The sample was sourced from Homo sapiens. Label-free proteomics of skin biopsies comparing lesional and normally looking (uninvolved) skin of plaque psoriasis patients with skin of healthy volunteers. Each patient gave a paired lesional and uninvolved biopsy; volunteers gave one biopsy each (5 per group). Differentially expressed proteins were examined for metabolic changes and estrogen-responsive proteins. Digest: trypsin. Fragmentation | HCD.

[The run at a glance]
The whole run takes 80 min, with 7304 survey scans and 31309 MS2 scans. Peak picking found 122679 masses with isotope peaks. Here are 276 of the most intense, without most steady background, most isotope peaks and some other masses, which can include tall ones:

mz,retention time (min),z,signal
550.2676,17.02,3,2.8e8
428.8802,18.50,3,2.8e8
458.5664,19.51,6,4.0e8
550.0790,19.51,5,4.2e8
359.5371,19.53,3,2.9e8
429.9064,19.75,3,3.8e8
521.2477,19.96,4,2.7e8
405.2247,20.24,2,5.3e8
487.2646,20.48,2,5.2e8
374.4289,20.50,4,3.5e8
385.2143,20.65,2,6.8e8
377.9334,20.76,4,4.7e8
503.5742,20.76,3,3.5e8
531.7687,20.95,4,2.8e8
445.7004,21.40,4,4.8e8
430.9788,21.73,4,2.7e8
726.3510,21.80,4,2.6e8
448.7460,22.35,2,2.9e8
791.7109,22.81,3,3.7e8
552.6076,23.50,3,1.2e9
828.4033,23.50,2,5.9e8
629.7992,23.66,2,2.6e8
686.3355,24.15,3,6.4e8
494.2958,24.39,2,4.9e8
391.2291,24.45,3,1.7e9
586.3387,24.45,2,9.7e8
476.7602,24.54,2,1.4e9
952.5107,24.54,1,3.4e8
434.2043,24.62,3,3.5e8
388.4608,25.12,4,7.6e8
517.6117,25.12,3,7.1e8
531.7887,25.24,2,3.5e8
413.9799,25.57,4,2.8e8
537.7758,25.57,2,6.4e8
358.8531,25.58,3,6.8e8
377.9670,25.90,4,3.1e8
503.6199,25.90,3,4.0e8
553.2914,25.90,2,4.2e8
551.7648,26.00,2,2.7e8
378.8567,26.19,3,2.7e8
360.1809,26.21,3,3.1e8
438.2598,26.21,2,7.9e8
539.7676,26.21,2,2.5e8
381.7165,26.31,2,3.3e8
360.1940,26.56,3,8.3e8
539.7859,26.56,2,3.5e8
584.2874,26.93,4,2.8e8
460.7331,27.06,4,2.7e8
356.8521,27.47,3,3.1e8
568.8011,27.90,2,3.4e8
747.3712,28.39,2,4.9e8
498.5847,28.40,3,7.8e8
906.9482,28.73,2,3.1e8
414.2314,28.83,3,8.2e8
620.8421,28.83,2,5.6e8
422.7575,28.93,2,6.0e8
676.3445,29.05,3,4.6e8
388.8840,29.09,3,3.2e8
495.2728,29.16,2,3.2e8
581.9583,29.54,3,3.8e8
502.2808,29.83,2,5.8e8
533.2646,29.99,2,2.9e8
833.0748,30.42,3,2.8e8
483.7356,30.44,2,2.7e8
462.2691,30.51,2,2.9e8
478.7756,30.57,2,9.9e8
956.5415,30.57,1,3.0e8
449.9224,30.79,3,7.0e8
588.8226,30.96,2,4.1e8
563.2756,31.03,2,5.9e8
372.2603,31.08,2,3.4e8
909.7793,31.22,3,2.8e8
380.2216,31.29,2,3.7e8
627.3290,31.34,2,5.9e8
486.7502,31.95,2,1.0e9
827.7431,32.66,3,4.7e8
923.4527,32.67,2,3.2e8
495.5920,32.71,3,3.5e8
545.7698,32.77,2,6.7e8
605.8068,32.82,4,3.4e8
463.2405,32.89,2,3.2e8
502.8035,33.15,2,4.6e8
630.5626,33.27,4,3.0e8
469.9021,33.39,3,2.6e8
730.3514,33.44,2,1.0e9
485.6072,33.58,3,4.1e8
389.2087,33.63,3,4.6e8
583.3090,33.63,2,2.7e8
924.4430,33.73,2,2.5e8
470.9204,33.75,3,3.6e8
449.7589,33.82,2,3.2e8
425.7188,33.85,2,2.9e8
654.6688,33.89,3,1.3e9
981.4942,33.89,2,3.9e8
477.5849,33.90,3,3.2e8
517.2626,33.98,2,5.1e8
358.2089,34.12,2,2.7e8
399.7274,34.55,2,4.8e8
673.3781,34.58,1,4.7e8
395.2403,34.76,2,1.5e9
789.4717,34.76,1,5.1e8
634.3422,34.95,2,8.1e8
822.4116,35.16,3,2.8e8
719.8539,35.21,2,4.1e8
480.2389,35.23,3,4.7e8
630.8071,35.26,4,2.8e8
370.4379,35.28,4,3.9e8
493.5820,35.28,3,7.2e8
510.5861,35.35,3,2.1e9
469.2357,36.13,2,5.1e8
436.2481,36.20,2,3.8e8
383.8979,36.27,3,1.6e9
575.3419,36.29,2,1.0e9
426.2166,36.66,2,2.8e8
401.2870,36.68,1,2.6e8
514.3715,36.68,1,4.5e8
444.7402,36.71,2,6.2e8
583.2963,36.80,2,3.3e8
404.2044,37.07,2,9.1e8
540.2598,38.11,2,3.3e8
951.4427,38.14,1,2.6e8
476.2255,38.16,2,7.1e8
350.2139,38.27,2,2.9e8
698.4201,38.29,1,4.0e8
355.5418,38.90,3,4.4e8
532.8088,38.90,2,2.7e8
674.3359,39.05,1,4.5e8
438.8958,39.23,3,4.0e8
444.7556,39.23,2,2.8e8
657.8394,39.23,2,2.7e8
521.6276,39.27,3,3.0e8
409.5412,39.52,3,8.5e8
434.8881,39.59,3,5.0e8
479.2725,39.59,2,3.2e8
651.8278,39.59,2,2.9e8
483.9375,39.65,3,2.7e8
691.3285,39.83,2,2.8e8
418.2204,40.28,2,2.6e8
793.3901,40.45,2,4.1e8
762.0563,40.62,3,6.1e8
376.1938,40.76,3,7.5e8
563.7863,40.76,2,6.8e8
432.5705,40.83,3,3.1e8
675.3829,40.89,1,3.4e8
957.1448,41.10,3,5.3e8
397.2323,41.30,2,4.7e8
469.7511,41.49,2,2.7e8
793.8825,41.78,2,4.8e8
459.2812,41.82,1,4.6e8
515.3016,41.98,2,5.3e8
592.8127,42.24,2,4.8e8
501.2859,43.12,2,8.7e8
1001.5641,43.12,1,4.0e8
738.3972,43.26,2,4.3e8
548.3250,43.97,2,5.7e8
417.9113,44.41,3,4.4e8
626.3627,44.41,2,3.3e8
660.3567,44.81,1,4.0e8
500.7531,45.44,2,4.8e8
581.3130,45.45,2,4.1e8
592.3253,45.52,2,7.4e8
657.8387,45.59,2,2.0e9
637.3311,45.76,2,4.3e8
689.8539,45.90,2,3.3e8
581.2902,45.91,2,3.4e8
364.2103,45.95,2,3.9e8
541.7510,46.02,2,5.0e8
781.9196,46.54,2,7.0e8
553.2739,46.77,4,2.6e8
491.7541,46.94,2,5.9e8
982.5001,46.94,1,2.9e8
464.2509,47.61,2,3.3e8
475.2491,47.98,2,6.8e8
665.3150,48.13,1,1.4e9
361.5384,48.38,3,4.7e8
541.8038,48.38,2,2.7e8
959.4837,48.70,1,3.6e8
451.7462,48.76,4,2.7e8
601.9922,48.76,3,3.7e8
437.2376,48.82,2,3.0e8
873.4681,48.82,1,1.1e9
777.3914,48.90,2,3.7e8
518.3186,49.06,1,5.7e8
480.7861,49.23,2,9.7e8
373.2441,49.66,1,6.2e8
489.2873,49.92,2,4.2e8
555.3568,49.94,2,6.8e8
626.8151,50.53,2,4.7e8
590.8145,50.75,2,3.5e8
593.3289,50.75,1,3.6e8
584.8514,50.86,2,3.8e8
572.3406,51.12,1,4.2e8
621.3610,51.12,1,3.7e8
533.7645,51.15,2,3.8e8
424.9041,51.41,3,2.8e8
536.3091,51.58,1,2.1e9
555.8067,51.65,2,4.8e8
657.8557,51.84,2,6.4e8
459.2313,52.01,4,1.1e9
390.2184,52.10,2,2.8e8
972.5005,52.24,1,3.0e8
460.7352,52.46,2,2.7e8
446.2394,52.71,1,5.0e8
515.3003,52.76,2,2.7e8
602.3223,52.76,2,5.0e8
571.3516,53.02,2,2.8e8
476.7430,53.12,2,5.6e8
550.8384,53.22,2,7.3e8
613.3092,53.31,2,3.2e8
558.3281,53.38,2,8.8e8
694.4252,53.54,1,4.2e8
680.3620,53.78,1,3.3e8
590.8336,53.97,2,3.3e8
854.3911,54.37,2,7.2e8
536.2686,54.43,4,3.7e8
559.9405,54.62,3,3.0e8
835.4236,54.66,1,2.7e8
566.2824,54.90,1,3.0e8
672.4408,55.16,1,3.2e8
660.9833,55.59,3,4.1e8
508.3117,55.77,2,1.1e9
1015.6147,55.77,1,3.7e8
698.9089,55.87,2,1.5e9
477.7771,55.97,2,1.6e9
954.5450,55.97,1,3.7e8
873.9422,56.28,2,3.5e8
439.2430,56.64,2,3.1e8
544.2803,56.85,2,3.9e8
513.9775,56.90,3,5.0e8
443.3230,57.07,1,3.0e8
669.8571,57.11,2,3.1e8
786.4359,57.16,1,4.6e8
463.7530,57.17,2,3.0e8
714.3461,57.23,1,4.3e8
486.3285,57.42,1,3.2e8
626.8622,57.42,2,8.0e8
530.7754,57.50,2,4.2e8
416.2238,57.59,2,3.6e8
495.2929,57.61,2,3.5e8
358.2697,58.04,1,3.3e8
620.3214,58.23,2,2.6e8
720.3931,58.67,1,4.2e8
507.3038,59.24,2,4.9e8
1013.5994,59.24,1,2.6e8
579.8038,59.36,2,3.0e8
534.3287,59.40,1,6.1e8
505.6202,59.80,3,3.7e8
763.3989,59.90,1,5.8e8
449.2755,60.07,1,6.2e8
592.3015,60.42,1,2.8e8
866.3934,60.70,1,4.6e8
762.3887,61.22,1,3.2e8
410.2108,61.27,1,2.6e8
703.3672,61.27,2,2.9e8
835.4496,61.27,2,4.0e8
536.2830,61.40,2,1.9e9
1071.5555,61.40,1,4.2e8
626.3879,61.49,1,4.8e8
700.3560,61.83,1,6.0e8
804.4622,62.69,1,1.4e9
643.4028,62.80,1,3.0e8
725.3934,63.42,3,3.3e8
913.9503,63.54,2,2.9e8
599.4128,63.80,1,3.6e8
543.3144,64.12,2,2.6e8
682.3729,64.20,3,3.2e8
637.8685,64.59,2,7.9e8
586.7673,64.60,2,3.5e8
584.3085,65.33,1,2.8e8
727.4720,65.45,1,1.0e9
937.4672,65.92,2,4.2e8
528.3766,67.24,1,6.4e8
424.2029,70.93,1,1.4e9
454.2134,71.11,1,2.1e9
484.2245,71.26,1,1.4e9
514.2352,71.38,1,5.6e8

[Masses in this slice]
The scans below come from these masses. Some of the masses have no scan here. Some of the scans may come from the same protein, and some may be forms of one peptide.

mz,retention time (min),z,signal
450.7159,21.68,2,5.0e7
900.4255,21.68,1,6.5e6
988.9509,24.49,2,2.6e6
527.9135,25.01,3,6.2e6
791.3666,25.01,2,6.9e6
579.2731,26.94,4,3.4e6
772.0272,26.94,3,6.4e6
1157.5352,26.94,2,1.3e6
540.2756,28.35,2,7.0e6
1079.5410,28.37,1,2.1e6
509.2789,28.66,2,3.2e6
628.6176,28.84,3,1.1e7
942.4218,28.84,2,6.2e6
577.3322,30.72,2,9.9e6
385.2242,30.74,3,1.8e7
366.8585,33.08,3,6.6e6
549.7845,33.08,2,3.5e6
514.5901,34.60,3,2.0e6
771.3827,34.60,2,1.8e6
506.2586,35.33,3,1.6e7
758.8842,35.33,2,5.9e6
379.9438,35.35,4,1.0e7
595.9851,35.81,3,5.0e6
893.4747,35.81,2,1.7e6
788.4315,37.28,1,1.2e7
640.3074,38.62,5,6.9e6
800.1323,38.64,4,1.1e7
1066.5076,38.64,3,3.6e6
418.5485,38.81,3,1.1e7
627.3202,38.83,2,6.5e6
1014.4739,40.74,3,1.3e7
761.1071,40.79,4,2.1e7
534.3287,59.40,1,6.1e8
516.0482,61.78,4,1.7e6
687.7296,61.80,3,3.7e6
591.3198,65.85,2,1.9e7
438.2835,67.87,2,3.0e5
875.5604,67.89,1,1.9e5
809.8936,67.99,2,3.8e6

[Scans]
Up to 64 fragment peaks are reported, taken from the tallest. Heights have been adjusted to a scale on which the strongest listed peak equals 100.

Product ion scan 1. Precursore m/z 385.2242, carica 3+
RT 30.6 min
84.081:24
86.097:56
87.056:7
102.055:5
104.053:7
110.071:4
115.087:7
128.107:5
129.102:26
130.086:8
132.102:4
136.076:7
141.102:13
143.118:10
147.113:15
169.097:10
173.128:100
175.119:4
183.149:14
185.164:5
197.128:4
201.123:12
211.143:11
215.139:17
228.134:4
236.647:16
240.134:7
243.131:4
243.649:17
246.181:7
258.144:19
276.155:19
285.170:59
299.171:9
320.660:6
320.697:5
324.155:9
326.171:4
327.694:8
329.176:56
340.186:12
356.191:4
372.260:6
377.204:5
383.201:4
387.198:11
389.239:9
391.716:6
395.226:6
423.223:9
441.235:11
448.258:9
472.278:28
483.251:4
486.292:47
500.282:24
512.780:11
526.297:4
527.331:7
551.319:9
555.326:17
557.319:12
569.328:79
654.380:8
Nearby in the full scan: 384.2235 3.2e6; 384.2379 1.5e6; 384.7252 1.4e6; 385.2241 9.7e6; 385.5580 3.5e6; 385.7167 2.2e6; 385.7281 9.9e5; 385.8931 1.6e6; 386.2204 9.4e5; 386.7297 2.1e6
Plausible peptides:
  SNKGLPAPIEK [99%]
Fragment ions: 84.08 imm(K-NH3) | 86.10 imm(L/I) | 87.06 imm(N) | 102.06 imm(E) | 129.10 y1-H2O | 130.09 y1-NH3 | 147.11 y1 | 243.65 y4(2+) | 258.14 y2-H2O | 276.16 y2 | 299.17 b6(2+) | 327.69 y6(2+) | 340.19 internal-PIE | 387.20 b4 | 389.24 y3 | 483.25 b5-NH3 | 486.29 y4 | 500.28 b5 | 654.38 y6

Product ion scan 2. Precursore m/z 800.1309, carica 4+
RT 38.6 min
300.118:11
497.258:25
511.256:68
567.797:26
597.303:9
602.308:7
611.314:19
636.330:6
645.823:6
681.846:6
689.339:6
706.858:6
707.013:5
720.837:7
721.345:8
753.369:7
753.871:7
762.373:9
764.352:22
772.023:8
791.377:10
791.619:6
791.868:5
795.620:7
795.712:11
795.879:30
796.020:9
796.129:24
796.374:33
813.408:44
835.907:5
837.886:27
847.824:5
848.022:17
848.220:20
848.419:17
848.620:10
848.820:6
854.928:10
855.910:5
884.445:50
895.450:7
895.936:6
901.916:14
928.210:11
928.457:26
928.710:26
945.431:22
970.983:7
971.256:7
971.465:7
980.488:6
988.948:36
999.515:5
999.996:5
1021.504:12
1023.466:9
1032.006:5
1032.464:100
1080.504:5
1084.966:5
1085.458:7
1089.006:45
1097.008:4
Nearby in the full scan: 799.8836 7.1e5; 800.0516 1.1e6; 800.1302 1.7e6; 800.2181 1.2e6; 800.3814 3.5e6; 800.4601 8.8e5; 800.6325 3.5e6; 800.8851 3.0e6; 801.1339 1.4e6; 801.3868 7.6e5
Plausible peptides:
  RLLEGEDAHLSSSQFSSGSQSSRDVTSSSR [90%]
Fragment ions: 511.26 b9(2+) | 567.80 b10(2+) | 602.31 b11-H2O(2+) | 611.31 b11(2+) | 636.33 y6 | 645.82 b12-H2O(2+) | 689.34 b13-H2O(2+) | 720.84 y14(2+) | 753.37 b14-H2O(2+) | 753.87 b14-H2O(2+) 13C | 762.37 b14(2+) | 764.35 y15(2+) | 772.02 y22(3+) | 795.62 prec-H2O(4+) | 795.88 prec-NH3(4+) | 796.13 prec-NH3(4+) 13C | 796.37 prec-NH3(4+) 13C2 | 813.41 b7 | 835.91 b15(2+) | 837.89 y16(2+) | 884.45 b8 | 901.92 y17(2+) | 945.43 y18(2+) | 988.95 y19(2+) | 1021.50 b9 | 1023.47 y20-H2O(2+) | 1032.46 y20(2+) | 1089.01 y21(2+)

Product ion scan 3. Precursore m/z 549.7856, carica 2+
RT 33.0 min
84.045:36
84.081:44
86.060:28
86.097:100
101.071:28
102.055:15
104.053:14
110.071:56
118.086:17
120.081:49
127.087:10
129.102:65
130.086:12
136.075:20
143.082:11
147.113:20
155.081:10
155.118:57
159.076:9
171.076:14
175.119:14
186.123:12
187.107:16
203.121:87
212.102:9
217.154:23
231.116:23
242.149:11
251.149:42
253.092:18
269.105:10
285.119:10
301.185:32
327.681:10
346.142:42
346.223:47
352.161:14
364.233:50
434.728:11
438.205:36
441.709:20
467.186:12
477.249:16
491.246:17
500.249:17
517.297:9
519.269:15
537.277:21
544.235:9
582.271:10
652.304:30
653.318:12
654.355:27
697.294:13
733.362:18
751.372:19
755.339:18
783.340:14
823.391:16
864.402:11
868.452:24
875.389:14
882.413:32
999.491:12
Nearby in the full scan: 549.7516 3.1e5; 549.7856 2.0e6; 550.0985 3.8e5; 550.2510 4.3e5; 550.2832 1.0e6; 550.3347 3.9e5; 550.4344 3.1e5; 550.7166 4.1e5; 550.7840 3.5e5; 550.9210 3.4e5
Plausible peptides:
  VMDVHDGKVV [99%]
Fragment ions: 84.08 imm(K-NH3) | 104.05 imm(M) | 110.07 imm(H) | 118.09 y1 | 203.12 a2 | 217.15 y2 | 231.12 b2 | 327.68 y6(2+) | 346.14 b3 | 352.16 internal-DVH | 434.73 y8(2+) | 441.71 b8(2+) | 467.19 internal-DVHD | 491.25 b9(2+) | 500.25 y9(2+) | 517.30 y5 | 582.27 b5 | 654.36 y6 | 697.29 b6 | 864.40 b8-H2O | 868.45 y8 | 882.41 b8 | 999.49 y9

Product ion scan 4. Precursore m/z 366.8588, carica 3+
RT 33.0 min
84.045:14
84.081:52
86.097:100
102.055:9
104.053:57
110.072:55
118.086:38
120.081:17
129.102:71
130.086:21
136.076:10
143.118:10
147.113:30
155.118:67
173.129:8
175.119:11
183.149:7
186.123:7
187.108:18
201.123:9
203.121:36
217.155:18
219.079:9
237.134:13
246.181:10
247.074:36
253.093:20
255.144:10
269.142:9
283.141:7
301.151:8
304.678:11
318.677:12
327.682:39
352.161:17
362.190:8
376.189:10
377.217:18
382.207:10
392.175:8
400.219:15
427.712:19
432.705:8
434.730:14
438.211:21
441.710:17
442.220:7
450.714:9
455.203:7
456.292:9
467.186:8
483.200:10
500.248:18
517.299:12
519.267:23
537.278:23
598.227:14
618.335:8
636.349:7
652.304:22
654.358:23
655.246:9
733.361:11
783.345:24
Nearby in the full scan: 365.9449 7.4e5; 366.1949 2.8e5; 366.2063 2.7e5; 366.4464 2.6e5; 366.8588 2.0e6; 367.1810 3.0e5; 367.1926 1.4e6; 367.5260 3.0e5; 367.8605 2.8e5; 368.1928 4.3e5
Same neutral mass as scan 3, in a different charge state and at about the same time. The peaks in common include that scan's b8(2+), y1, y2, y5, y6, y6(2+), y8(2+) and y9(2+).
Plausible peptides:
  VMDVHDGKVV [99%]
Fragment ions: 84.08 imm(K-NH3) | 104.05 imm(M) | 110.07 imm(H) | 118.09 y1 | 173.13 y3(2+) | 203.12 a2 | 217.16 y2 | 301.15 internal-DGK | 318.68 y6-H2O(2+) | 327.68 y6(2+) | 352.16 internal-DVH | 377.22 y7(2+) | 400.22 internal-DGKV | 432.71 b8-H2O(2+) | 434.73 y8(2+) | 438.21 internal-HDGK | 441.71 b8(2+) | 467.19 internal-DVHD | 483.20 internal-MDVH | 500.25 y9(2+) | 517.30 y5 | 636.35 y6-H2O | 654.36 y6

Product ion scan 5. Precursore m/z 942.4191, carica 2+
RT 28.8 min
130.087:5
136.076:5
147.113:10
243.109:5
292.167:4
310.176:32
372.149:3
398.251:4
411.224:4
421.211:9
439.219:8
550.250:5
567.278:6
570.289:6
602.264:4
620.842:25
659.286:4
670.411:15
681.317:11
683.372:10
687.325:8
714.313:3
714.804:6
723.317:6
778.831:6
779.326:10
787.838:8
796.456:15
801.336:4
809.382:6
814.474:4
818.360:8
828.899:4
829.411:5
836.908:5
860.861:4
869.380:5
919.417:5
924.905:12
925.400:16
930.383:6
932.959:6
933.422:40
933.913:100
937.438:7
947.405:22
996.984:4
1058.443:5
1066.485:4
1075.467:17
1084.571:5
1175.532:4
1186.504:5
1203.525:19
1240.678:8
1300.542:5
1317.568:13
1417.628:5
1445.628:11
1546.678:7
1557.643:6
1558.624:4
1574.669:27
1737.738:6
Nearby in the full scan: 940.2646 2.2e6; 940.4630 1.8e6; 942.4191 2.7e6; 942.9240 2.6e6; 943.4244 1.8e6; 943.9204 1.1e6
Plausible peptides:
  QLRC[Carbamidomethyl]EMEQQNQEYK [99%]
Fragment ions: 130.09 y1-NH3 | 136.08 imm(Y) | 147.11 y1 | 243.11 internal-QN | 292.17 y2-H2O | 310.18 y2 | 372.15 internal-NQE | 398.25 b3 | 421.21 y3-H2O | 439.22 y3 | 550.25 y4-NH3 | 567.28 y4 | 602.26 b9(2+) | 659.29 b10(2+) | 681.32 y5 | 687.33 b5 | 714.31 b11-H2O(2+) | 714.80 b11-NH3(2+) | 723.32 b11(2+) | 778.83 b12-H2O(2+) | 779.33 b12-NH3(2+) | 787.84 b12(2+) | 801.34 b6-NH3 | 809.38 y6 | 818.36 b6 | 860.86 b13-NH3(2+) | 919.42 a7 | 930.38 b7-NH3 | 933.42 prec-H2O(2+) | 933.91 prec-NH3(2+) | 937.44 y7 | 947.41 b7 | 1058.44 b8-NH3 | 1066.49 y8 | 1075.47 b8 | 1175.53 a9 | 1186.50 b9-NH3 | 1203.53 b9 | 1300.54 b10-NH3 | 1317.57 b10 | 1417.63 a11 | 1445.63 b11 | 1546.68 a12 | 1557.64 b12-NH3 | 1574.67 b12 | 1737.74 b13

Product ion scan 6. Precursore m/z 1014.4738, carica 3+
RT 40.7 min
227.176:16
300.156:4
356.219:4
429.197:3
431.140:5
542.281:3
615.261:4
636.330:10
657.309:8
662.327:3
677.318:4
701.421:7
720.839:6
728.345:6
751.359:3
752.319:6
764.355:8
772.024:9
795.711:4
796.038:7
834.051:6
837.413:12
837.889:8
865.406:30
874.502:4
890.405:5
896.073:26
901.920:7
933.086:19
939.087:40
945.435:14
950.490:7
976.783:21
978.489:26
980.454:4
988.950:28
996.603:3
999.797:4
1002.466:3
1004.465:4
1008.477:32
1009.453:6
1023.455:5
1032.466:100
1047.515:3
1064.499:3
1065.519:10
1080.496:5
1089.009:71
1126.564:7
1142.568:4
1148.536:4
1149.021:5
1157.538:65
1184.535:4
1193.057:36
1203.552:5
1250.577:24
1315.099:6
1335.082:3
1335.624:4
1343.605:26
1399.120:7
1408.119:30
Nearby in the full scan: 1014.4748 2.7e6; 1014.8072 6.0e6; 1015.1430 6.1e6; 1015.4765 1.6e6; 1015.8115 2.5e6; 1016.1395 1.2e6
Relative to scan 2, the neutral mass is about 156.09 Da lighter. Recurring here: that scan's y14(2+), y15(2+), y16(2+), y17(2+), y18(2+), y19(2+), y20(2+) and y21(2+). Shifted by that mass: that scan's b7 to 657.31 (b6 here), b8 to 728.35 (b7 here), b9 to 865.41 (b8 here).
Plausible peptides:
  LLEGEDAHLSSSQFSSGSQSSRDVTSSSR [99%]
Fragment ions: 227.18 b2 | 300.16 internal-LEG | 356.22 b3 | 429.20 internal-LEGE | 431.14 internal-EGED | 542.28 b5 | 636.33 y6 | 657.31 b6 | 677.32 y13(2+) | 720.84 y14(2+) | 728.35 b7 | 751.36 y7 | 764.36 y15(2+) | 837.41 a8 | 837.89 y16(2+) | 865.41 b8 | 896.07 y26(3+) | 901.92 y17(2+) | 939.09 y27(3+) | 945.44 y18(2+) | 950.49 a9 | 976.78 y28(3+) | 978.49 b9 | 988.95 y19(2+) | 1008.48 prec-H2O(3+) | 1023.46 y20-H2O(2+) | 1032.47 y20(2+) | 1047.52 b10-H2O | 1064.50 y10-NH3 | 1065.52 b10 | 1080.50 y21-NH3(2+) | 1089.01 y21(2+) | 1148.54 y22-H2O(2+) | 1149.02 y22-NH3(2+) | 1157.54 y22(2+) | 1184.54 y23-NH3(2+) | 1193.06 y23(2+) | 1203.55 b23(2+) | 1250.58 y24(2+) | 1315.10 y25(2+) | 1335.08 y26-NH3(2+) | 1335.62 y13-H2O | 1343.61 y26(2+) | 1399.12 y27-H2O(2+) | 1408.12 y27(2+)

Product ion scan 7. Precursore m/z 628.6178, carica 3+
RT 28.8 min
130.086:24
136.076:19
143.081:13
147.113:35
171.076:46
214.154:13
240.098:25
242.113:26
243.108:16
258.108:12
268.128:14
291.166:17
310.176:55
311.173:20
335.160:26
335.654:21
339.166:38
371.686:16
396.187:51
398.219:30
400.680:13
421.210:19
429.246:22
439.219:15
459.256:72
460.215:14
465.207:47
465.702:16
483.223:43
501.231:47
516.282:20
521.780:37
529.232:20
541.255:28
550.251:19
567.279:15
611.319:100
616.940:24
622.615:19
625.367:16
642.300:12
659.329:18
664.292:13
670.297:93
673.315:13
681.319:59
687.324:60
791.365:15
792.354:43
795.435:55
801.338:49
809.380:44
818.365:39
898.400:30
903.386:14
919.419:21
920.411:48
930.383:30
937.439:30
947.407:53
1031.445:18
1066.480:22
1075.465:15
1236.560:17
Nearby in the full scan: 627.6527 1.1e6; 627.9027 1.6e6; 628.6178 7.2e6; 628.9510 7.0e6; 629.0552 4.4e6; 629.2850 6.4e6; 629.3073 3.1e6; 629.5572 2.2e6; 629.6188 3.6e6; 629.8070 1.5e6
The same neutral mass as scan 5, in a different charge state and at about the same time. The peaks in common include that scan's y1, y2, y3, y4, y5, y6, y7 and y8.
Plausible peptides:
  QLRC[Carbamidomethyl]EMEQQNQEYK [99%]
Fragment ions: 130.09 y1-NH3 | 136.08 imm(Y) | 147.11 y1 | 214.15 a2 | 240.10 internal-EQ-H2O | 243.11 internal-QN | 258.11 internal-EQ | 310.18 y2 | 335.16 b5-H2O(2+) | 335.65 b5-NH3(2+) | 396.19 y6-H2O(2+) | 400.68 b6-H2O(2+) | 421.21 y3-H2O | 439.22 y3 | 460.22 y7-H2O(2+) | 465.21 b7-H2O(2+) | 529.23 b8-H2O(2+) | 541.26 b4-NH3 | 550.25 y4-NH3 | 567.28 y4 | 622.62 prec-H2O(3+) | 659.33 a5 | 664.29 y5-NH3 | 670.30 b5-NH3 | 681.32 y5 | 687.32 b5 | 791.37 y6-H2O | 792.35 y6-NH3 | 801.34 b6-NH3 | 809.38 y6 | 818.37 b6 | 919.42 y7-H2O | 920.41 y7-NH3 | 930.38 b7-NH3 | 937.44 y7 | 947.41 b7 | 1066.48 y8 | 1075.47 b8

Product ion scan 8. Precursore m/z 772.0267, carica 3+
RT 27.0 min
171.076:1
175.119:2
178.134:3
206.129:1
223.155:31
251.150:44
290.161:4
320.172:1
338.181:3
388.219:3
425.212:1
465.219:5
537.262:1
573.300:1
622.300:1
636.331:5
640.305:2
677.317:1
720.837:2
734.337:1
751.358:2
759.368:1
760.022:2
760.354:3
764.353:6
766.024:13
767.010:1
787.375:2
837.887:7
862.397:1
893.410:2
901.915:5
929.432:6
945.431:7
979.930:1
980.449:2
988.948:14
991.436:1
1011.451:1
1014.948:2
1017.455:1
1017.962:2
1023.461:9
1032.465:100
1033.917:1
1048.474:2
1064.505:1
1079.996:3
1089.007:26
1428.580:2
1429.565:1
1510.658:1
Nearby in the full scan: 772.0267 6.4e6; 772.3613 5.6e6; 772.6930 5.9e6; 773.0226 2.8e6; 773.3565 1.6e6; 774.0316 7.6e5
Compared with scan 6, this peptide measures about 727.34 Da lighter. Shared peaks include scan 6's y14(2+), y15(2+), y16(2+), y17(2+), y18(2+), y19(2+), y20(2+) and y21(2+). Shifted by that mass: that scan's b9 to 251.15 (b2 here), b10 to 338.18 (b3 here).
Plausible peptides:
  HLSSSQFSSGSQSSRDVTSSSR [99%]
Fragment ions: 175.12 y1 | 223.16 a2 | 251.15 b2 | 320.17 b3-H2O | 338.18 b3 | 425.21 b4 | 537.26 y5 | 622.30 b6-H2O | 636.33 y6 | 640.31 b6 | 677.32 y13(2+) | 720.84 y14(2+) | 734.34 y7-NH3 | 751.36 y7 | 764.35 y15(2+) | 766.02 prec-H2O(3+) | 787.38 b7 | 837.89 y16(2+) | 893.41 y17-NH3(2+) | 901.92 y17(2+) | 945.43 y18(2+) | 988.95 y19(2+) | 1017.96 b20-H2O(2+) | 1023.46 y20-H2O(2+) | 1032.47 y20(2+) | 1064.51 y10-NH3 | 1080.00 y21-H2O(2+) | 1089.01 y21(2+) | 1510.66 y15-NH3

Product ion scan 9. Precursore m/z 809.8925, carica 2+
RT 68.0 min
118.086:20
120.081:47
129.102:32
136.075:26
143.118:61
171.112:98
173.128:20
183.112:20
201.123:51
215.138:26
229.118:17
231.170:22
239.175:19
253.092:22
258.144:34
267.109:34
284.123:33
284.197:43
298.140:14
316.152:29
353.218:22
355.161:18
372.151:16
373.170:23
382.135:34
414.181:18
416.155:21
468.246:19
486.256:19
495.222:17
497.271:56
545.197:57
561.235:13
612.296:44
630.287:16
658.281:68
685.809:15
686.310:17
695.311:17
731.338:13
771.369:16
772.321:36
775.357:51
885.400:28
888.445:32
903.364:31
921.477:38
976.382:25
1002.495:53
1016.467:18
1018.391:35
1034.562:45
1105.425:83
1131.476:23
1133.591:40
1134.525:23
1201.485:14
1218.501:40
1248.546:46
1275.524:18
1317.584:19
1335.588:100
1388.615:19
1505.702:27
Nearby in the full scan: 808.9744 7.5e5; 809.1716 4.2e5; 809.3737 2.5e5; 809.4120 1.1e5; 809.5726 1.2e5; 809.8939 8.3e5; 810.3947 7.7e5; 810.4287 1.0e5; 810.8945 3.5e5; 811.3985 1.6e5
Plausible peptides:
  LGLSDMNLYDHELV [99%]
Fragment ions: 118.09 y1 | 136.08 imm(Y) | 143.12 a2 | 171.11 b2 | 173.13 internal-LS-CO | 183.11 internal-LS-H2O | 201.12 internal-LS | 231.17 y2 | 253.09 internal-DH | 258.14 internal-GLS | 267.11 internal-HE | 284.20 b3 | 298.14 internal-LSD-H2O | 316.15 internal-LSD | 353.22 b4-H2O | 373.17 internal-GLSD | 382.14 internal-DHE | 416.16 internal-YDH | 468.25 b5-H2O | 486.26 b5 | 495.22 internal-DHEL | 497.27 y4 | 545.20 internal-YDHE | 612.30 y5 | 630.29 b11(2+) | 685.81 b12-H2O(2+) | 686.31 b12-H2O(2+) 13C | 731.34 b7 | 775.36 y6 | 888.45 y7 | 1002.50 y8 | 1248.55 y10 | 1317.58 y11-H2O | 1335.59 y11 | 1388.62 b12 | 1505.70 y13

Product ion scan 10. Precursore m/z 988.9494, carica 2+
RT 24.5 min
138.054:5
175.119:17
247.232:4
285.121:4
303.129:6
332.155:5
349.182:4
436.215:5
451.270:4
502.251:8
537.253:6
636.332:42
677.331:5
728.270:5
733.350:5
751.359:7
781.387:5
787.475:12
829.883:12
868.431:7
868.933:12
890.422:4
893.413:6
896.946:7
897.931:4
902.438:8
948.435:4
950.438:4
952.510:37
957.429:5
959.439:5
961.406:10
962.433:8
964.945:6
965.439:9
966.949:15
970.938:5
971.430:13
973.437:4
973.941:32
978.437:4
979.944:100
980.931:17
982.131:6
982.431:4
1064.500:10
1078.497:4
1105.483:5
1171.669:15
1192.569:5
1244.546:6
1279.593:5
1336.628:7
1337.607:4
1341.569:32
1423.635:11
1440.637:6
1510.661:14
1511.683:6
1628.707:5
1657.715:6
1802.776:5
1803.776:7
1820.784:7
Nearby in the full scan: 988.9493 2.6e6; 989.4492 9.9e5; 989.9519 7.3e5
Relative to scan 8, the neutral mass is about 337.17 Da lighter. Recurring here: that scan's y1, y6 and y7. Moved by the same mass: that scan's b6 to 303.13 (b3 here).
Plausible peptides:
  SSQFSSGSQSSRDVTSSSR [90%]
Fragment ions: 175.12 y1 | 285.12 b3-H2O | 303.13 b3 | 332.16 y3-NH3 | 349.18 y3 | 436.22 y4 | 636.33 y6 | 733.35 y7-H2O | 751.36 y7 | 893.41 y17-NH3(2+) | 979.94 prec-H2O(2+) | 1064.50 y10-NH3 | 1192.57 y11-NH3 | 1279.59 y12-NH3 | 1341.57 b13 | 1440.64 b14 | 1510.66 y15-NH3 | 1628.71 b16 | 1802.78 b18 | 1803.78 b18 13C

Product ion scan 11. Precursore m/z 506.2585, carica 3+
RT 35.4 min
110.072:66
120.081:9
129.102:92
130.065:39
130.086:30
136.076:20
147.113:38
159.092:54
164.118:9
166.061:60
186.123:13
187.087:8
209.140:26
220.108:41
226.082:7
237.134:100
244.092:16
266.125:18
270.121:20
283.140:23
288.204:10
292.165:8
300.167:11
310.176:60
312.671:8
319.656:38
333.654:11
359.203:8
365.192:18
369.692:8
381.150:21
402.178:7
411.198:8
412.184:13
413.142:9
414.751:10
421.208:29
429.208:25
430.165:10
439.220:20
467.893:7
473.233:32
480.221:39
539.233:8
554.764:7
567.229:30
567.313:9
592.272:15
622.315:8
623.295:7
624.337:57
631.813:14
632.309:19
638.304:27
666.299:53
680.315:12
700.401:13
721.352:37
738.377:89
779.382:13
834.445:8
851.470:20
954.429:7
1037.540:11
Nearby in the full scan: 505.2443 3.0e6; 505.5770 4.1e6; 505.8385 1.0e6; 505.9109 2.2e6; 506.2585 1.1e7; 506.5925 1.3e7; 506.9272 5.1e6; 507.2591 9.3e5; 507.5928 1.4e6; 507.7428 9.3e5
Plausible peptides:
  VHQDWLNGKEYK [99%]
Fragment ions: 110.07 imm(H) | 129.10 y1-H2O | 130.09 y1-NH3 | 136.08 imm(Y) | 147.11 y1 | 159.09 imm(W) | 186.12 internal-GK | 209.14 a2 | 237.13 b2 | 244.09 internal-QD | 266.13 internal-HQ | 292.17 y2-H2O | 300.17 internal-NGK | 310.18 y2 | 312.67 y5(2+) | 333.65 b5(2+) | 365.19 b3 | 369.69 y6(2+) | 381.15 internal-HQD | 421.21 y3-H2O | 429.21 internal-NGKE | 439.22 y3 | 473.23 y11(3+) | 480.22 b4 | 567.23 internal-HQDW | 567.31 y4 | 624.34 y5 | 631.81 y10-H2O(2+) | 632.31 y10-NH3(2+) | 638.30 a5 | 666.30 b5 | 721.35 y6-NH3 | 738.38 y6 | 779.38 b6 | 851.47 y7 | 1037.54 y8

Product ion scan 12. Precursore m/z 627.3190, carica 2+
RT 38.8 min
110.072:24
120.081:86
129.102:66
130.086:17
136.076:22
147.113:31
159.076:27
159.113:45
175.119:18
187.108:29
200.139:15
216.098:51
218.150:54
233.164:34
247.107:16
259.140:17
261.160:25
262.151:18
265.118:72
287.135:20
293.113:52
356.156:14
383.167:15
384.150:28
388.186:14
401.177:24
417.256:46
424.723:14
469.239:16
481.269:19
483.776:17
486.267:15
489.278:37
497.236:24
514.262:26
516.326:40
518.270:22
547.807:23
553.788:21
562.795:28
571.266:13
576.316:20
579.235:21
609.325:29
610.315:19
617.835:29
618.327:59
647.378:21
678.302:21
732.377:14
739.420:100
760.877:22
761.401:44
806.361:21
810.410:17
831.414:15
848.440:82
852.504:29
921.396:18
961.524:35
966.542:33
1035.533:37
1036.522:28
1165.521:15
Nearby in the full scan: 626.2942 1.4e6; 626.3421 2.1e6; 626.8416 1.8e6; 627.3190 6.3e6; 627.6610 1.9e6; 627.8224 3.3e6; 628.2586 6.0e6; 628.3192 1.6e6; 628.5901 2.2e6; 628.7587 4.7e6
Plausible peptides:
  EYLSNMVGGRK [99%]
Fragment ions: 129.10 y1-H2O | 130.09 y1-NH3 | 136.08 imm(Y) | 147.11 y1 | 265.12 a2 | 293.11 b2 | 388.19 b3-H2O | 417.26 y4 | 424.72 y8(2+) | 481.27 y9(2+) | 516.33 y5 | 553.79 y10-H2O(2+) | 562.80 y10(2+) | 761.40 y7 | 831.41 y8-NH3 | 848.44 y8 | 961.52 y9

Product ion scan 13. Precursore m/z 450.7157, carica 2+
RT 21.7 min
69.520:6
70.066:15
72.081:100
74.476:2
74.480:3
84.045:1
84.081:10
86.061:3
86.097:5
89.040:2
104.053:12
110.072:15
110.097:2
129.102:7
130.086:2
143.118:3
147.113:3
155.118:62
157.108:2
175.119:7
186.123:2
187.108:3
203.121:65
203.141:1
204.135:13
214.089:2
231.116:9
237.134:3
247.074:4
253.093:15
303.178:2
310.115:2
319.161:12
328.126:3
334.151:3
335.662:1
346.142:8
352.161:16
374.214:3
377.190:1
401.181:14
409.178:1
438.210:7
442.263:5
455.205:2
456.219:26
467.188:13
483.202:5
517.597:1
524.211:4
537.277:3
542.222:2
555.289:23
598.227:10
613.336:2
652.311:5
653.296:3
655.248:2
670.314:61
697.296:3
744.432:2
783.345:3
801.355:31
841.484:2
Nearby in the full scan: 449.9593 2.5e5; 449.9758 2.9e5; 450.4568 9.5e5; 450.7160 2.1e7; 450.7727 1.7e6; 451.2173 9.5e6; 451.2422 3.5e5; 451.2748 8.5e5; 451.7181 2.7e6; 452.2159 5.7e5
Against scan 4, this peptide measures about 198.14 Da lighter. Moved by the same mass, divided by the ion's charge: that scan's y5 to 319.16 (y3 here), y6 to 456.22 (y4 here), y8(2+) to 335.66 (y6(2+) here), y9(2+) to 401.18 (y7(2+) here).
Plausible peptides:
  VMDVHDGK [99%]
Fragment ions: 72.08 imm(V) | 84.08 imm(K-NH3) | 104.05 imm(M) | 110.07 imm(H) | 129.10 y1-H2O | 130.09 y1-NH3 | 147.11 y1 | 186.12 y2-H2O | 187.11 y2-NH3 | 203.12 a2 | 204.14 y2 | 231.12 b2 | 237.13 internal-VH | 247.07 internal-MD | 253.09 internal-HD | 310.12 internal-HDG | 319.16 y3 | 335.66 y6(2+) | 346.14 b3 | 352.16 internal-DVH | 401.18 y7(2+) | 438.21 y4-H2O | 456.22 y4 | 467.19 internal-DVHD | 483.20 internal-MDVH | 537.28 y5-H2O | 555.29 y5 | 652.31 y6-H2O | 670.31 y6 | 697.30 b6 | 783.35 y7-H2O | 801.36 y7

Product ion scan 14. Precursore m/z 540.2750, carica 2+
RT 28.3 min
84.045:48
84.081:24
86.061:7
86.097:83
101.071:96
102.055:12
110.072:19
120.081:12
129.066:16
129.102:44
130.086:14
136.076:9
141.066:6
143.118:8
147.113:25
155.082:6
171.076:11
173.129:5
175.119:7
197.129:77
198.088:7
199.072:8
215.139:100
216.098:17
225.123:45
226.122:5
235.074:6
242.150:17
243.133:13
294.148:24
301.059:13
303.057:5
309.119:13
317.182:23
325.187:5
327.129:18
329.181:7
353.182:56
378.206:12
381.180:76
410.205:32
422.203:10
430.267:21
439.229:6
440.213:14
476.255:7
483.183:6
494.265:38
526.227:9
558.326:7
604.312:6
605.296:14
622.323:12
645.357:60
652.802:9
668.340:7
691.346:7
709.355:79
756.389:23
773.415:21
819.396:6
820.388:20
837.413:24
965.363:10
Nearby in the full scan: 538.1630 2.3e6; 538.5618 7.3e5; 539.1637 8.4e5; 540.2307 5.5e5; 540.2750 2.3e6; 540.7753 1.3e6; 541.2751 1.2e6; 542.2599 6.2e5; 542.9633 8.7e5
Plausible peptides:
  ELQSQLSM[Oxidation]K [99%]
Fragment ions: 84.05 imm(E-H2O) | 84.08 imm(K-NH3) | 86.10 imm(L/I) | 101.07 imm(Q) | 102.06 a1 | 129.10 y1-H2O | 130.09 y1-NH3 | 147.11 y1 | 198.09 internal-QS-H2O | 215.14 a2 | 216.10 internal-QS | 225.12 b2-H2O | 235.07 internal-SM[Oxidation] | 242.15 internal-LQ | 243.13 b2 | 294.15 y2 | 317.18 y3-CH4SO | 329.18 internal-LQS | 353.18 b3-H2O | 381.18 y3 | 410.21 y7-H2O(2+) | 430.27 y4-CH4SO | 440.21 b4-H2O | 476.26 y4-H2O | 494.27 y4 | 558.33 y5-CH4SO | 604.31 y5-H2O | 605.30 y5-NH3 | 622.32 y5 | 645.36 y6-CH4SO | 691.35 y6-H2O | 709.36 y6 | 773.42 y7-CH4SO | 819.40 y7-H2O | 820.39 y7-NH3 | 837.41 y7

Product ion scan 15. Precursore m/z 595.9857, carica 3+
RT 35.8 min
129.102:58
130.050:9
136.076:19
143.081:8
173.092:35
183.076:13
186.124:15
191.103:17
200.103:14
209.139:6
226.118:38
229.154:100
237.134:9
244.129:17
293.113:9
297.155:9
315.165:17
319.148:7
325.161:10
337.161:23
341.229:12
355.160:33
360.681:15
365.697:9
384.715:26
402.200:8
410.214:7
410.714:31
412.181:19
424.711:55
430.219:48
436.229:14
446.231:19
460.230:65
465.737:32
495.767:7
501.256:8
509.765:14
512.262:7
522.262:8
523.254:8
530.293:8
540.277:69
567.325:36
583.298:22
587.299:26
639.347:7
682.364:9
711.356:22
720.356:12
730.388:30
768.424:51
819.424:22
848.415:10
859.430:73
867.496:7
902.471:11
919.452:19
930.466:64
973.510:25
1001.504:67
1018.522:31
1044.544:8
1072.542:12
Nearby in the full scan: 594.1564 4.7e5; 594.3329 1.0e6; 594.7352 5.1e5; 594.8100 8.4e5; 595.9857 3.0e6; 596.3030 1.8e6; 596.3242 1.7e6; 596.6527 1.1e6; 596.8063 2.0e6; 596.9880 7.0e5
Plausible peptides:
  AQHVFQHAVPQEGKPI [99%]
Fragment ions: 183.08 b2-NH3 | 200.10 b2 | 229.15 y2 | 297.16 internal-EGK-H2O | 315.17 internal-EGK | 319.15 b3-H2O | 337.16 b3 | 355.16 internal-PQE | 384.72 y7(2+) | 412.18 internal-PQEG | 424.71 b7(2+) | 436.23 b4 | 460.23 b8(2+) | 501.26 b9-NH3(2+) | 509.77 b9(2+) | 512.26 internal-QHVF | 540.28 internal-PQEGK | 583.30 b5 | 711.36 b6 | 768.42 y7 | 848.42 b7 | 867.50 y8 | 919.45 b8 | 1018.52 b9

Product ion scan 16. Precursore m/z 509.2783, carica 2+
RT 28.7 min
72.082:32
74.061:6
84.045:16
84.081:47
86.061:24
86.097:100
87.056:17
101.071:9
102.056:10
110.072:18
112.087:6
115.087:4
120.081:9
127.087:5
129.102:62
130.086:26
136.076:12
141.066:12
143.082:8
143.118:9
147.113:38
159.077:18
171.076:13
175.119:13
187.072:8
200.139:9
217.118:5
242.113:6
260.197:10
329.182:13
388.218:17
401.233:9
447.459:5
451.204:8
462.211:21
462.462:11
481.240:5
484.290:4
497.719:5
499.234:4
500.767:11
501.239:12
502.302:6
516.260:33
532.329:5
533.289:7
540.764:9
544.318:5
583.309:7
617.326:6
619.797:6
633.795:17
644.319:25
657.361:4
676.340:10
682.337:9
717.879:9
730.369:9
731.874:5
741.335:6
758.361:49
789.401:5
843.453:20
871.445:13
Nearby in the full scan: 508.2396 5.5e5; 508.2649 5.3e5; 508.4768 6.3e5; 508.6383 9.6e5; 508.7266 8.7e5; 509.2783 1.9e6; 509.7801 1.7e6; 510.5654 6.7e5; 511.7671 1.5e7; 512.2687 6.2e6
Plausible peptides:
  RLMDQNLK [98%]
Fragment ions: 84.05 imm(Q-NH3) | 84.08 imm(K-NH3) | 86.10 imm(L/I) | 87.06 imm(N) | 101.07 imm(Q) | 112.09 imm(R-NH3) | 129.10 y1-H2O | 130.09 y1-NH3 | 147.11 y1 | 260.20 y2 | 401.23 b3 | 484.29 y4-H2O | 499.23 b4-NH3 | 500.77 prec-NH3(2+) | 502.30 y4 | 516.26 b4 | 617.33 y5 | 644.32 b5 | 730.37 a6 | 741.34 b6-NH3 | 758.36 b6 | 843.45 a7 | 871.45 b7

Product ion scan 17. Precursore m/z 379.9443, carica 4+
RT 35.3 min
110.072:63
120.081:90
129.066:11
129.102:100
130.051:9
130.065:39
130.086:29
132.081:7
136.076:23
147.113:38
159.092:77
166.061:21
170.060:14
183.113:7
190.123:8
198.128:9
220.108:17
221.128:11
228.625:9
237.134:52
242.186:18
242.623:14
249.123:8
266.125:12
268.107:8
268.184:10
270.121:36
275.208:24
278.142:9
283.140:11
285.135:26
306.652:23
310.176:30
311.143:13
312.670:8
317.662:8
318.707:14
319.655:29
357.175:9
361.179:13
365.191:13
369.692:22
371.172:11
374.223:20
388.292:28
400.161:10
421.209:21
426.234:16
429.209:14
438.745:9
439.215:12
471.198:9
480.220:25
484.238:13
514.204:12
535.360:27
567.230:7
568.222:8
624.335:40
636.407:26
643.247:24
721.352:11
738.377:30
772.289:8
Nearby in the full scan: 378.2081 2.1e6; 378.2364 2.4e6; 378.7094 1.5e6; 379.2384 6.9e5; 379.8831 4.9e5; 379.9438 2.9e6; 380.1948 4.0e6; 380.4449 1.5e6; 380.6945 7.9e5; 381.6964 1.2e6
The same neutral mass as scan 11, in a different charge state and at about the same time. Shared peaks include that scan's b4, y1, y2, y3, y5, y5(2+), y6 and y6(2+).
Plausible peptides:
  VHQDWLNGKEYK [99%]
Fragment ions: 110.07 imm(H) | 129.10 y1-H2O | 130.09 y1-NH3 | 136.08 imm(Y) | 147.11 y1 | 159.09 imm(W) | 237.13 b2 | 310.18 y2 | 312.67 y5(2+) | 361.18 y6-NH3(2+) | 365.19 b3 | 369.69 y6(2+) | 421.21 y3-H2O | 426.23 y7(2+) | 429.21 internal-NGKE | 439.22 y3 | 480.22 b4 | 567.23 internal-HQDW | 624.34 y5 | 721.35 y6-NH3 | 738.38 y6

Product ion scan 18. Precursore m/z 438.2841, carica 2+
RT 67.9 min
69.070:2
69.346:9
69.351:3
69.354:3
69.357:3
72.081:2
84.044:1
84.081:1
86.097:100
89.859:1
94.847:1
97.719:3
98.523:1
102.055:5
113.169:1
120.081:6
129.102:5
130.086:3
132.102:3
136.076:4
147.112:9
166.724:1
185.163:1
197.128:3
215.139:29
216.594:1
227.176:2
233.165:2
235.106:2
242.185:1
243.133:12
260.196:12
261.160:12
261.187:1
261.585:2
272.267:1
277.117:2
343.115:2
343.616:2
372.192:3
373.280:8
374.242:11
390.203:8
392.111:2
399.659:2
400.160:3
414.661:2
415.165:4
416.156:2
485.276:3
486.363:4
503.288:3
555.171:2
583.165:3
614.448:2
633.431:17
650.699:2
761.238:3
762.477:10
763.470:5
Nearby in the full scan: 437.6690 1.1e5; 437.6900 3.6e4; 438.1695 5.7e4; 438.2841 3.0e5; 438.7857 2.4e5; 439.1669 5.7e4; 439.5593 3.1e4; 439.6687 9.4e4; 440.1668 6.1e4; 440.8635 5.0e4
Plausible peptides:
  LEFLLLK [99%]
Fragment ions: 84.04 imm(E-H2O) | 84.08 imm(K-NH3) | 86.10 imm(L/I) | 102.06 imm(E) | 120.08 imm(F) | 129.10 y1-H2O | 130.09 y1-NH3 | 147.11 y1 | 215.14 a2 | 227.18 internal-LL | 233.17 internal-FL-CO | 242.19 y2-H2O | 243.13 b2 | 260.20 y2 | 261.16 internal-FL | 277.12 internal-EF | 372.19 b3-H2O | 373.28 y3 | 374.24 internal-FLL | 390.20 b3 | 485.28 b4-H2O | 486.36 y4 | 503.29 b4 | 633.43 y5 | 762.48 y6

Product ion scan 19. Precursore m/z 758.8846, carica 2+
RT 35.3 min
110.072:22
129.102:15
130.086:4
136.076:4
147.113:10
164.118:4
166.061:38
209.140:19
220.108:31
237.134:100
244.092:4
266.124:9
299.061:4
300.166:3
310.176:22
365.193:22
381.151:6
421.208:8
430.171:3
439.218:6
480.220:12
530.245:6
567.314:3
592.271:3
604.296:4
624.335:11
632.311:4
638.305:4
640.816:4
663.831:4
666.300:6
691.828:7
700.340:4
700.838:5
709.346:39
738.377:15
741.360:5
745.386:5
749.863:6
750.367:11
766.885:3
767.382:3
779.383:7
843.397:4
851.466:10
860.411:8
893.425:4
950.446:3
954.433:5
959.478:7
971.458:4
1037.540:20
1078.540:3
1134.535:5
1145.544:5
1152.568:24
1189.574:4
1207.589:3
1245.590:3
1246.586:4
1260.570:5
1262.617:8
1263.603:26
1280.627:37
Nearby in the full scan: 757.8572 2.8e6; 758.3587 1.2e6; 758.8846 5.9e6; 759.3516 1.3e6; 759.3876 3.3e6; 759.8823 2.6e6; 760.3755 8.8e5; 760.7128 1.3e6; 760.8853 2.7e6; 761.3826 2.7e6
Same neutral mass as scan 11, at another charge and at about the same time. The peaks in common include scan 11's y1, y2, y3, y4, y5, y6, y7 and y8.
Plausible peptides:
  VHQDWLNGKEYK [99%]
Fragment ions: 110.07 imm(H) | 129.10 y1-H2O | 130.09 y1-NH3 | 136.08 imm(Y) | 147.11 y1 | 209.14 a2 | 237.13 b2 | 244.09 internal-QD | 266.12 internal-HQ | 300.17 internal-NGK | 310.18 y2 | 365.19 b3 | 381.15 internal-HQD | 421.21 y3-H2O | 430.17 internal-QDW | 439.22 y3 | 480.22 b4 | 567.31 y4 | 604.30 b10(2+) | 624.34 y5 | 638.31 a5 | 640.82 y10(2+) | 666.30 b5 | 700.34 y11-H2O(2+) | 700.84 y11-NH3(2+) | 709.35 y11(2+) | 738.38 y6 | 750.37 prec-NH3(2+) | 779.38 b6 | 851.47 y7 | 893.43 b7 | 950.45 b8 | 1037.54 y8 | 1078.54 b9 | 1152.57 y9 | 1189.57 b10-H2O | 1207.59 b10 | 1262.62 y10-H2O | 1263.60 y10-NH3 | 1280.63 y10

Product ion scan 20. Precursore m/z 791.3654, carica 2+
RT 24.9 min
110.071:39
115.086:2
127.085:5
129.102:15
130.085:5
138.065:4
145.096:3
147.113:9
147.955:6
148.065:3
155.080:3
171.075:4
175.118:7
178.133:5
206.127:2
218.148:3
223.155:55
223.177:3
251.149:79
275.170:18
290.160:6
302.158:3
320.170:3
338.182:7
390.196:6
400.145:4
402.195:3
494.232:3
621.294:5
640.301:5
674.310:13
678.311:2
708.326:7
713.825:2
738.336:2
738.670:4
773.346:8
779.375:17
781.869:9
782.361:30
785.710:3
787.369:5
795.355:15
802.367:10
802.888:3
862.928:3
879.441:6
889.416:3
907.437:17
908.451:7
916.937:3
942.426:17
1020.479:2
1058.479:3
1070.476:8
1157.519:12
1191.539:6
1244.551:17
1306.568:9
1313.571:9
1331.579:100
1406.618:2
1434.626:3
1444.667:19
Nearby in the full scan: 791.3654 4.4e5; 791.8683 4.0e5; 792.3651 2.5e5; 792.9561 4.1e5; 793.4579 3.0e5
Compared with scan 8, this peptide measures about 732.34 Da lighter. The peaks in common include scan 8's b2, b3, b6, b7 and y1.
Plausible peptides:
  HLSSSQFSSGSQSSR [99%]
Fragment ions: 110.07 imm(H) | 175.12 y1 | 223.16 a2 | 251.15 b2 | 320.17 b3-H2O | 338.18 b3 | 494.23 b5-H2O | 621.29 y6 | 640.30 b6 | 708.33 y7 | 713.83 y14-H2O(2+) | 782.36 prec-H2O(2+) | 787.37 b7 | 795.36 y8 | 942.43 y9 | 1070.48 y10 | 1157.52 y11 | 1244.55 y12 | 1313.57 y13-H2O | 1331.58 y13 | 1444.67 y14

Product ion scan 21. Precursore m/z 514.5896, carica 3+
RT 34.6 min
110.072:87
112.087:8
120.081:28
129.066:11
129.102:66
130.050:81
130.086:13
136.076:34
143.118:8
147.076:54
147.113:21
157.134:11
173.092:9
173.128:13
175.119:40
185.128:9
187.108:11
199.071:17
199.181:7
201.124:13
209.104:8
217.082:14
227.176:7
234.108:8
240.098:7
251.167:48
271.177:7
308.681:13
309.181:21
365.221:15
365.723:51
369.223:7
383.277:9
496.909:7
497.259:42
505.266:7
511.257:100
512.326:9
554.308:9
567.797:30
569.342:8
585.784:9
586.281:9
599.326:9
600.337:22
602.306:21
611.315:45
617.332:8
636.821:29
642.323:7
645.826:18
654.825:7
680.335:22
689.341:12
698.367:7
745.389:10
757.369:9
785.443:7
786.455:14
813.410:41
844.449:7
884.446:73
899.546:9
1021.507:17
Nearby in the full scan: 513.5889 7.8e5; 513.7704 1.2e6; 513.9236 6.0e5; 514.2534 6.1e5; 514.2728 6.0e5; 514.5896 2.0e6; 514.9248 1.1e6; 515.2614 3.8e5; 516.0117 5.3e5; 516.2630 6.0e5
Compared with scan 2, this peptide measures about 1655.75 Da lighter. The peaks in common include that scan's b7, b8, b9, b9(2+), b10(2+) and b11(2+).
Plausible peptides:
  RLLEGEDAHLSSSQ [99%]
Fragment ions: 110.07 imm(H) | 112.09 imm(R-NH3) | 129.07 y1-H2O | 130.05 y1-NH3 | 147.08 y1 | 173.13 internal-LS-CO | 199.18 internal-LL-CO | 201.12 internal-LS | 209.10 internal-AH | 217.08 y2-NH3 | 227.18 internal-LL | 234.11 y2 | 383.28 b3 | 511.26 b9(2+) | 567.80 b10(2+) | 569.34 b5 | 602.31 b11-H2O(2+) | 611.32 b11(2+) | 645.83 b12-H2O(2+) | 654.83 b12(2+) | 689.34 b13-H2O(2+) | 813.41 b7 | 884.45 b8 | 1021.51 b9

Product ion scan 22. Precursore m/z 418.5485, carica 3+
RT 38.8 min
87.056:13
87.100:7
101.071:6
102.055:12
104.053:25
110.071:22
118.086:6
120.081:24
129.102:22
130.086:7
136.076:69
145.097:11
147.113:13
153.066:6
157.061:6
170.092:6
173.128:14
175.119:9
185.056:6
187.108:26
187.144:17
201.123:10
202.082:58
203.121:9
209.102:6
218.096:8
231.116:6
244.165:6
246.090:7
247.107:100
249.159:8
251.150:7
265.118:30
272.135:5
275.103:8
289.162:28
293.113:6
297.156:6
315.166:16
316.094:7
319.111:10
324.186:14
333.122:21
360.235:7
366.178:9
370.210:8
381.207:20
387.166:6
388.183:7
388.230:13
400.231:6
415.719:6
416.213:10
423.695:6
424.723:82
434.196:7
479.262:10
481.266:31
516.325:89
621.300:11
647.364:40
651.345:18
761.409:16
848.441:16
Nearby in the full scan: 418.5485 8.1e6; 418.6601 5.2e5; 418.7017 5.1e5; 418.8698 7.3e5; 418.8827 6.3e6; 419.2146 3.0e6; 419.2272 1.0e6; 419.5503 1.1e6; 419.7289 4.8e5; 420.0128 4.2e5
The same neutral mass as scan 12, at another charge and at about the same time. Shared peaks include scan 12's b2, y1, y5, y7, y8, y8(2+) and y9(2+).
Plausible peptides:
  EYLSNMVGGRK [99%]
Fragment ions: 87.06 imm(N) | 102.06 a1 | 104.05 imm(M) | 129.10 y1-H2O | 130.09 y1-NH3 | 136.08 imm(Y) | 147.11 y1 | 173.13 internal-LS-CO | 201.12 internal-LS | 202.08 internal-SN | 203.12 internal-MV-CO | 218.10 internal-NM-CO | 231.12 internal-MV | 246.09 internal-NM | 265.12 a2 | 275.10 b2-H2O | 293.11 b2 | 297.16 internal-LSN-H2O | 315.17 internal-LSN | 324.19 y6(2+) | 333.12 internal-SNM | 360.24 y3 | 381.21 y7(2+) | 388.18 b3-H2O | 400.23 y4-NH3 | 415.72 y8-H2O(2+) | 416.21 y8-NH3(2+) | 424.72 y8(2+) | 481.27 y9(2+) | 516.33 y5 | 647.36 y6 | 761.41 y7 | 848.44 y8

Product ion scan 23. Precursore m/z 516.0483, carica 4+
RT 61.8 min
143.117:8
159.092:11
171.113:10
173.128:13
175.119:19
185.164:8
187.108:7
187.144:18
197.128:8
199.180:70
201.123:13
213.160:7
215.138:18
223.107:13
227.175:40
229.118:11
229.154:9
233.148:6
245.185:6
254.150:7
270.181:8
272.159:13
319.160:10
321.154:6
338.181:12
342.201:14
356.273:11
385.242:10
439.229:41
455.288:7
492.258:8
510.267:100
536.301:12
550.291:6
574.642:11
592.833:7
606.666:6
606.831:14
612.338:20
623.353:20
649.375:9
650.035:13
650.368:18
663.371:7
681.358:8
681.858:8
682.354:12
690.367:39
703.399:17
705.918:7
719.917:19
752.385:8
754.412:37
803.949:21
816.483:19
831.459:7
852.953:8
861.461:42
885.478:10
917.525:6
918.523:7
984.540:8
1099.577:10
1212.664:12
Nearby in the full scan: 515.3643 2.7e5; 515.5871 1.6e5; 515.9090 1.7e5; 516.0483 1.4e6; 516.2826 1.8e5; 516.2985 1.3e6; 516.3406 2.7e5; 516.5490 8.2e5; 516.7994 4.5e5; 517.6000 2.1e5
Plausible peptides:
  ILLDVKTRLEQEIATYR [99%]
Fragment ions: 175.12 y1 | 199.18 a2 | 201.12 internal-LD-CO | 227.18 b2 | 229.12 internal-LD | 321.15 y2-NH3 | 338.18 y2 | 342.20 internal-LLD | 439.23 y3 | 455.29 b4 | 492.26 y4-H2O | 510.27 y4 | 536.30 y13(3+) | 574.64 y14(3+) | 612.34 y15(3+) | 623.35 y5 | 650.04 y16(3+) | 650.37 y16(3+) 13C | 681.36 y11-H2O(2+) | 681.86 y11-NH3(2+) | 682.35 y11-NH3(2+) 13C | 690.37 y11(2+) | 719.92 b12(2+) | 752.39 y6 | 754.41 y12(2+) | 803.95 y13(2+) | 852.95 y14-NH3(2+) | 861.46 y14(2+)

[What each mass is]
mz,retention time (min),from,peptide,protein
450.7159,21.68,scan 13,VMDVHDGK,KRT14 (or a close relative)
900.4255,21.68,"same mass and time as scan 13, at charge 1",VMDVHDGK,KRT14 (or a close relative)
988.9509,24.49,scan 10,SSQFSSGSQSSRDVTSSSR,KRT14 (or a close relative)
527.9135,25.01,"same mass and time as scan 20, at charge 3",HLSSSQFSSGSQSSR,KRT14 (or a close relative)
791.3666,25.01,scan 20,HLSSSQFSSGSQSSR,KRT14 (or a close relative)
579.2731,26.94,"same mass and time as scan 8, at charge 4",HLSSSQFSSGSQSSRDVTSSSR,KRT14 (or a close relative)
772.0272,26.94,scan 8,HLSSSQFSSGSQSSRDVTSSSR,KRT14 (or a close relative)
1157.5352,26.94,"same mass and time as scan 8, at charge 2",HLSSSQFSSGSQSSRDVTSSSR,KRT14 (or a close relative)
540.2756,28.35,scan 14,ELQSQLSM[Oxidation]K,KRT14 (or a close relative)
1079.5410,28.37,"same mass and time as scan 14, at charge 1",ELQSQLSM[Oxidation]K,KRT14 (or a close relative)
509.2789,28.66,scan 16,RLMDQNLK,TPM3 (or a close relative)
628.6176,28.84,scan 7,QLRC[Carbamidomethyl]EMEQQNQEYK,KRT14 (or a close relative)
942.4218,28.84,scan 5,QLRC[Carbamidomethyl]EMEQQNQEYK,KRT14 (or a close relative)
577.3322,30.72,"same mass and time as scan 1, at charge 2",SNKGLPAPIEK,IGHG2
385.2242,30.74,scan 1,SNKGLPAPIEK,IGHG2
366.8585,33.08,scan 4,VMDVHDGKVV,KRT14 (or a close relative)
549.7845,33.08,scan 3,VMDVHDGKVV,KRT14 (or a close relative)
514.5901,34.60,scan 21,RLLEGEDAHLSSSQ,KRT14 (or a close relative)
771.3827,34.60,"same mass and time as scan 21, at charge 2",RLLEGEDAHLSSSQ,KRT14 (or a close relative)
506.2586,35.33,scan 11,VHQDWLNGKEYK,IGHG2
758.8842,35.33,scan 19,VHQDWLNGKEYK,IGHG2
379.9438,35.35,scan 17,VHQDWLNGKEYK,IGHG2
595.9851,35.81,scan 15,AQHVFQHAVPQEGKPI,BLMH
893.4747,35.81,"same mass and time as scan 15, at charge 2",AQHVFQHAVPQEGKPI,BLMH
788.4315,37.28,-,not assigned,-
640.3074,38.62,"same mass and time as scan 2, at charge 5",RLLEGEDAHLSSSQFSSGSQSSRDVTSSSR,KRT14 (or a close relative)
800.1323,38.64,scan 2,RLLEGEDAHLSSSQFSSGSQSSRDVTSSSR,KRT14 (or a close relative)
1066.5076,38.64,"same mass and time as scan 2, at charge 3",RLLEGEDAHLSSSQFSSGSQSSRDVTSSSR,KRT14 (or a close relative)
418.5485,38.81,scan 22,EYLSNMVGGRK,BLMH
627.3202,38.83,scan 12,EYLSNMVGGRK,BLMH
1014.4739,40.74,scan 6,LLEGEDAHLSSSQFSSGSQSSRDVTSSSR,KRT14 (or a close relative)
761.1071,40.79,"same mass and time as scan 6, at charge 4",LLEGEDAHLSSSQFSSGSQSSRDVTSSSR,KRT14 (or a close relative)
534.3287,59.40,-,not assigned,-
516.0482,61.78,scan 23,ILLDVKTRLEQEIATYR,KRT14 (or a close relative)
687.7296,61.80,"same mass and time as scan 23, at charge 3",ILLDVKTRLEQEIATYR,KRT14 (or a close relative)
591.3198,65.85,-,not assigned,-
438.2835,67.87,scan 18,LEFLLLK,MTPN
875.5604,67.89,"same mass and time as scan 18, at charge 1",LEFLLLK,MTPN
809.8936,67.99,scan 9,LGLSDMNLYDHELV,BLMH

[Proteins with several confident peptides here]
- Scans 1, 11, 17 and 19: 2 peptides of Immunoglobulin heavy constant gamma 2 (IGHG2, P01859). These scans cover residues 188-199 and 203-213 of its 395 residues.
- Scans 2, 3, 4, 5, 6, 7, 8, 10, 13, 14, 20, 21 and 23: 11 peptides of Keratin, type I cytoskeletal 14 (KRT14, P02533). These scans cover residues 344-352, 386-446 and 452-461 of its 472 residues. 3 of the peptides could also come from a close relative.
- Scans 9, 12, 15 and 22: 3 peptides of Bleomycin hydrolase (BLMH, Q13867). These scans cover residues 49-64, 287-297 and 336-349 of its 455 residues.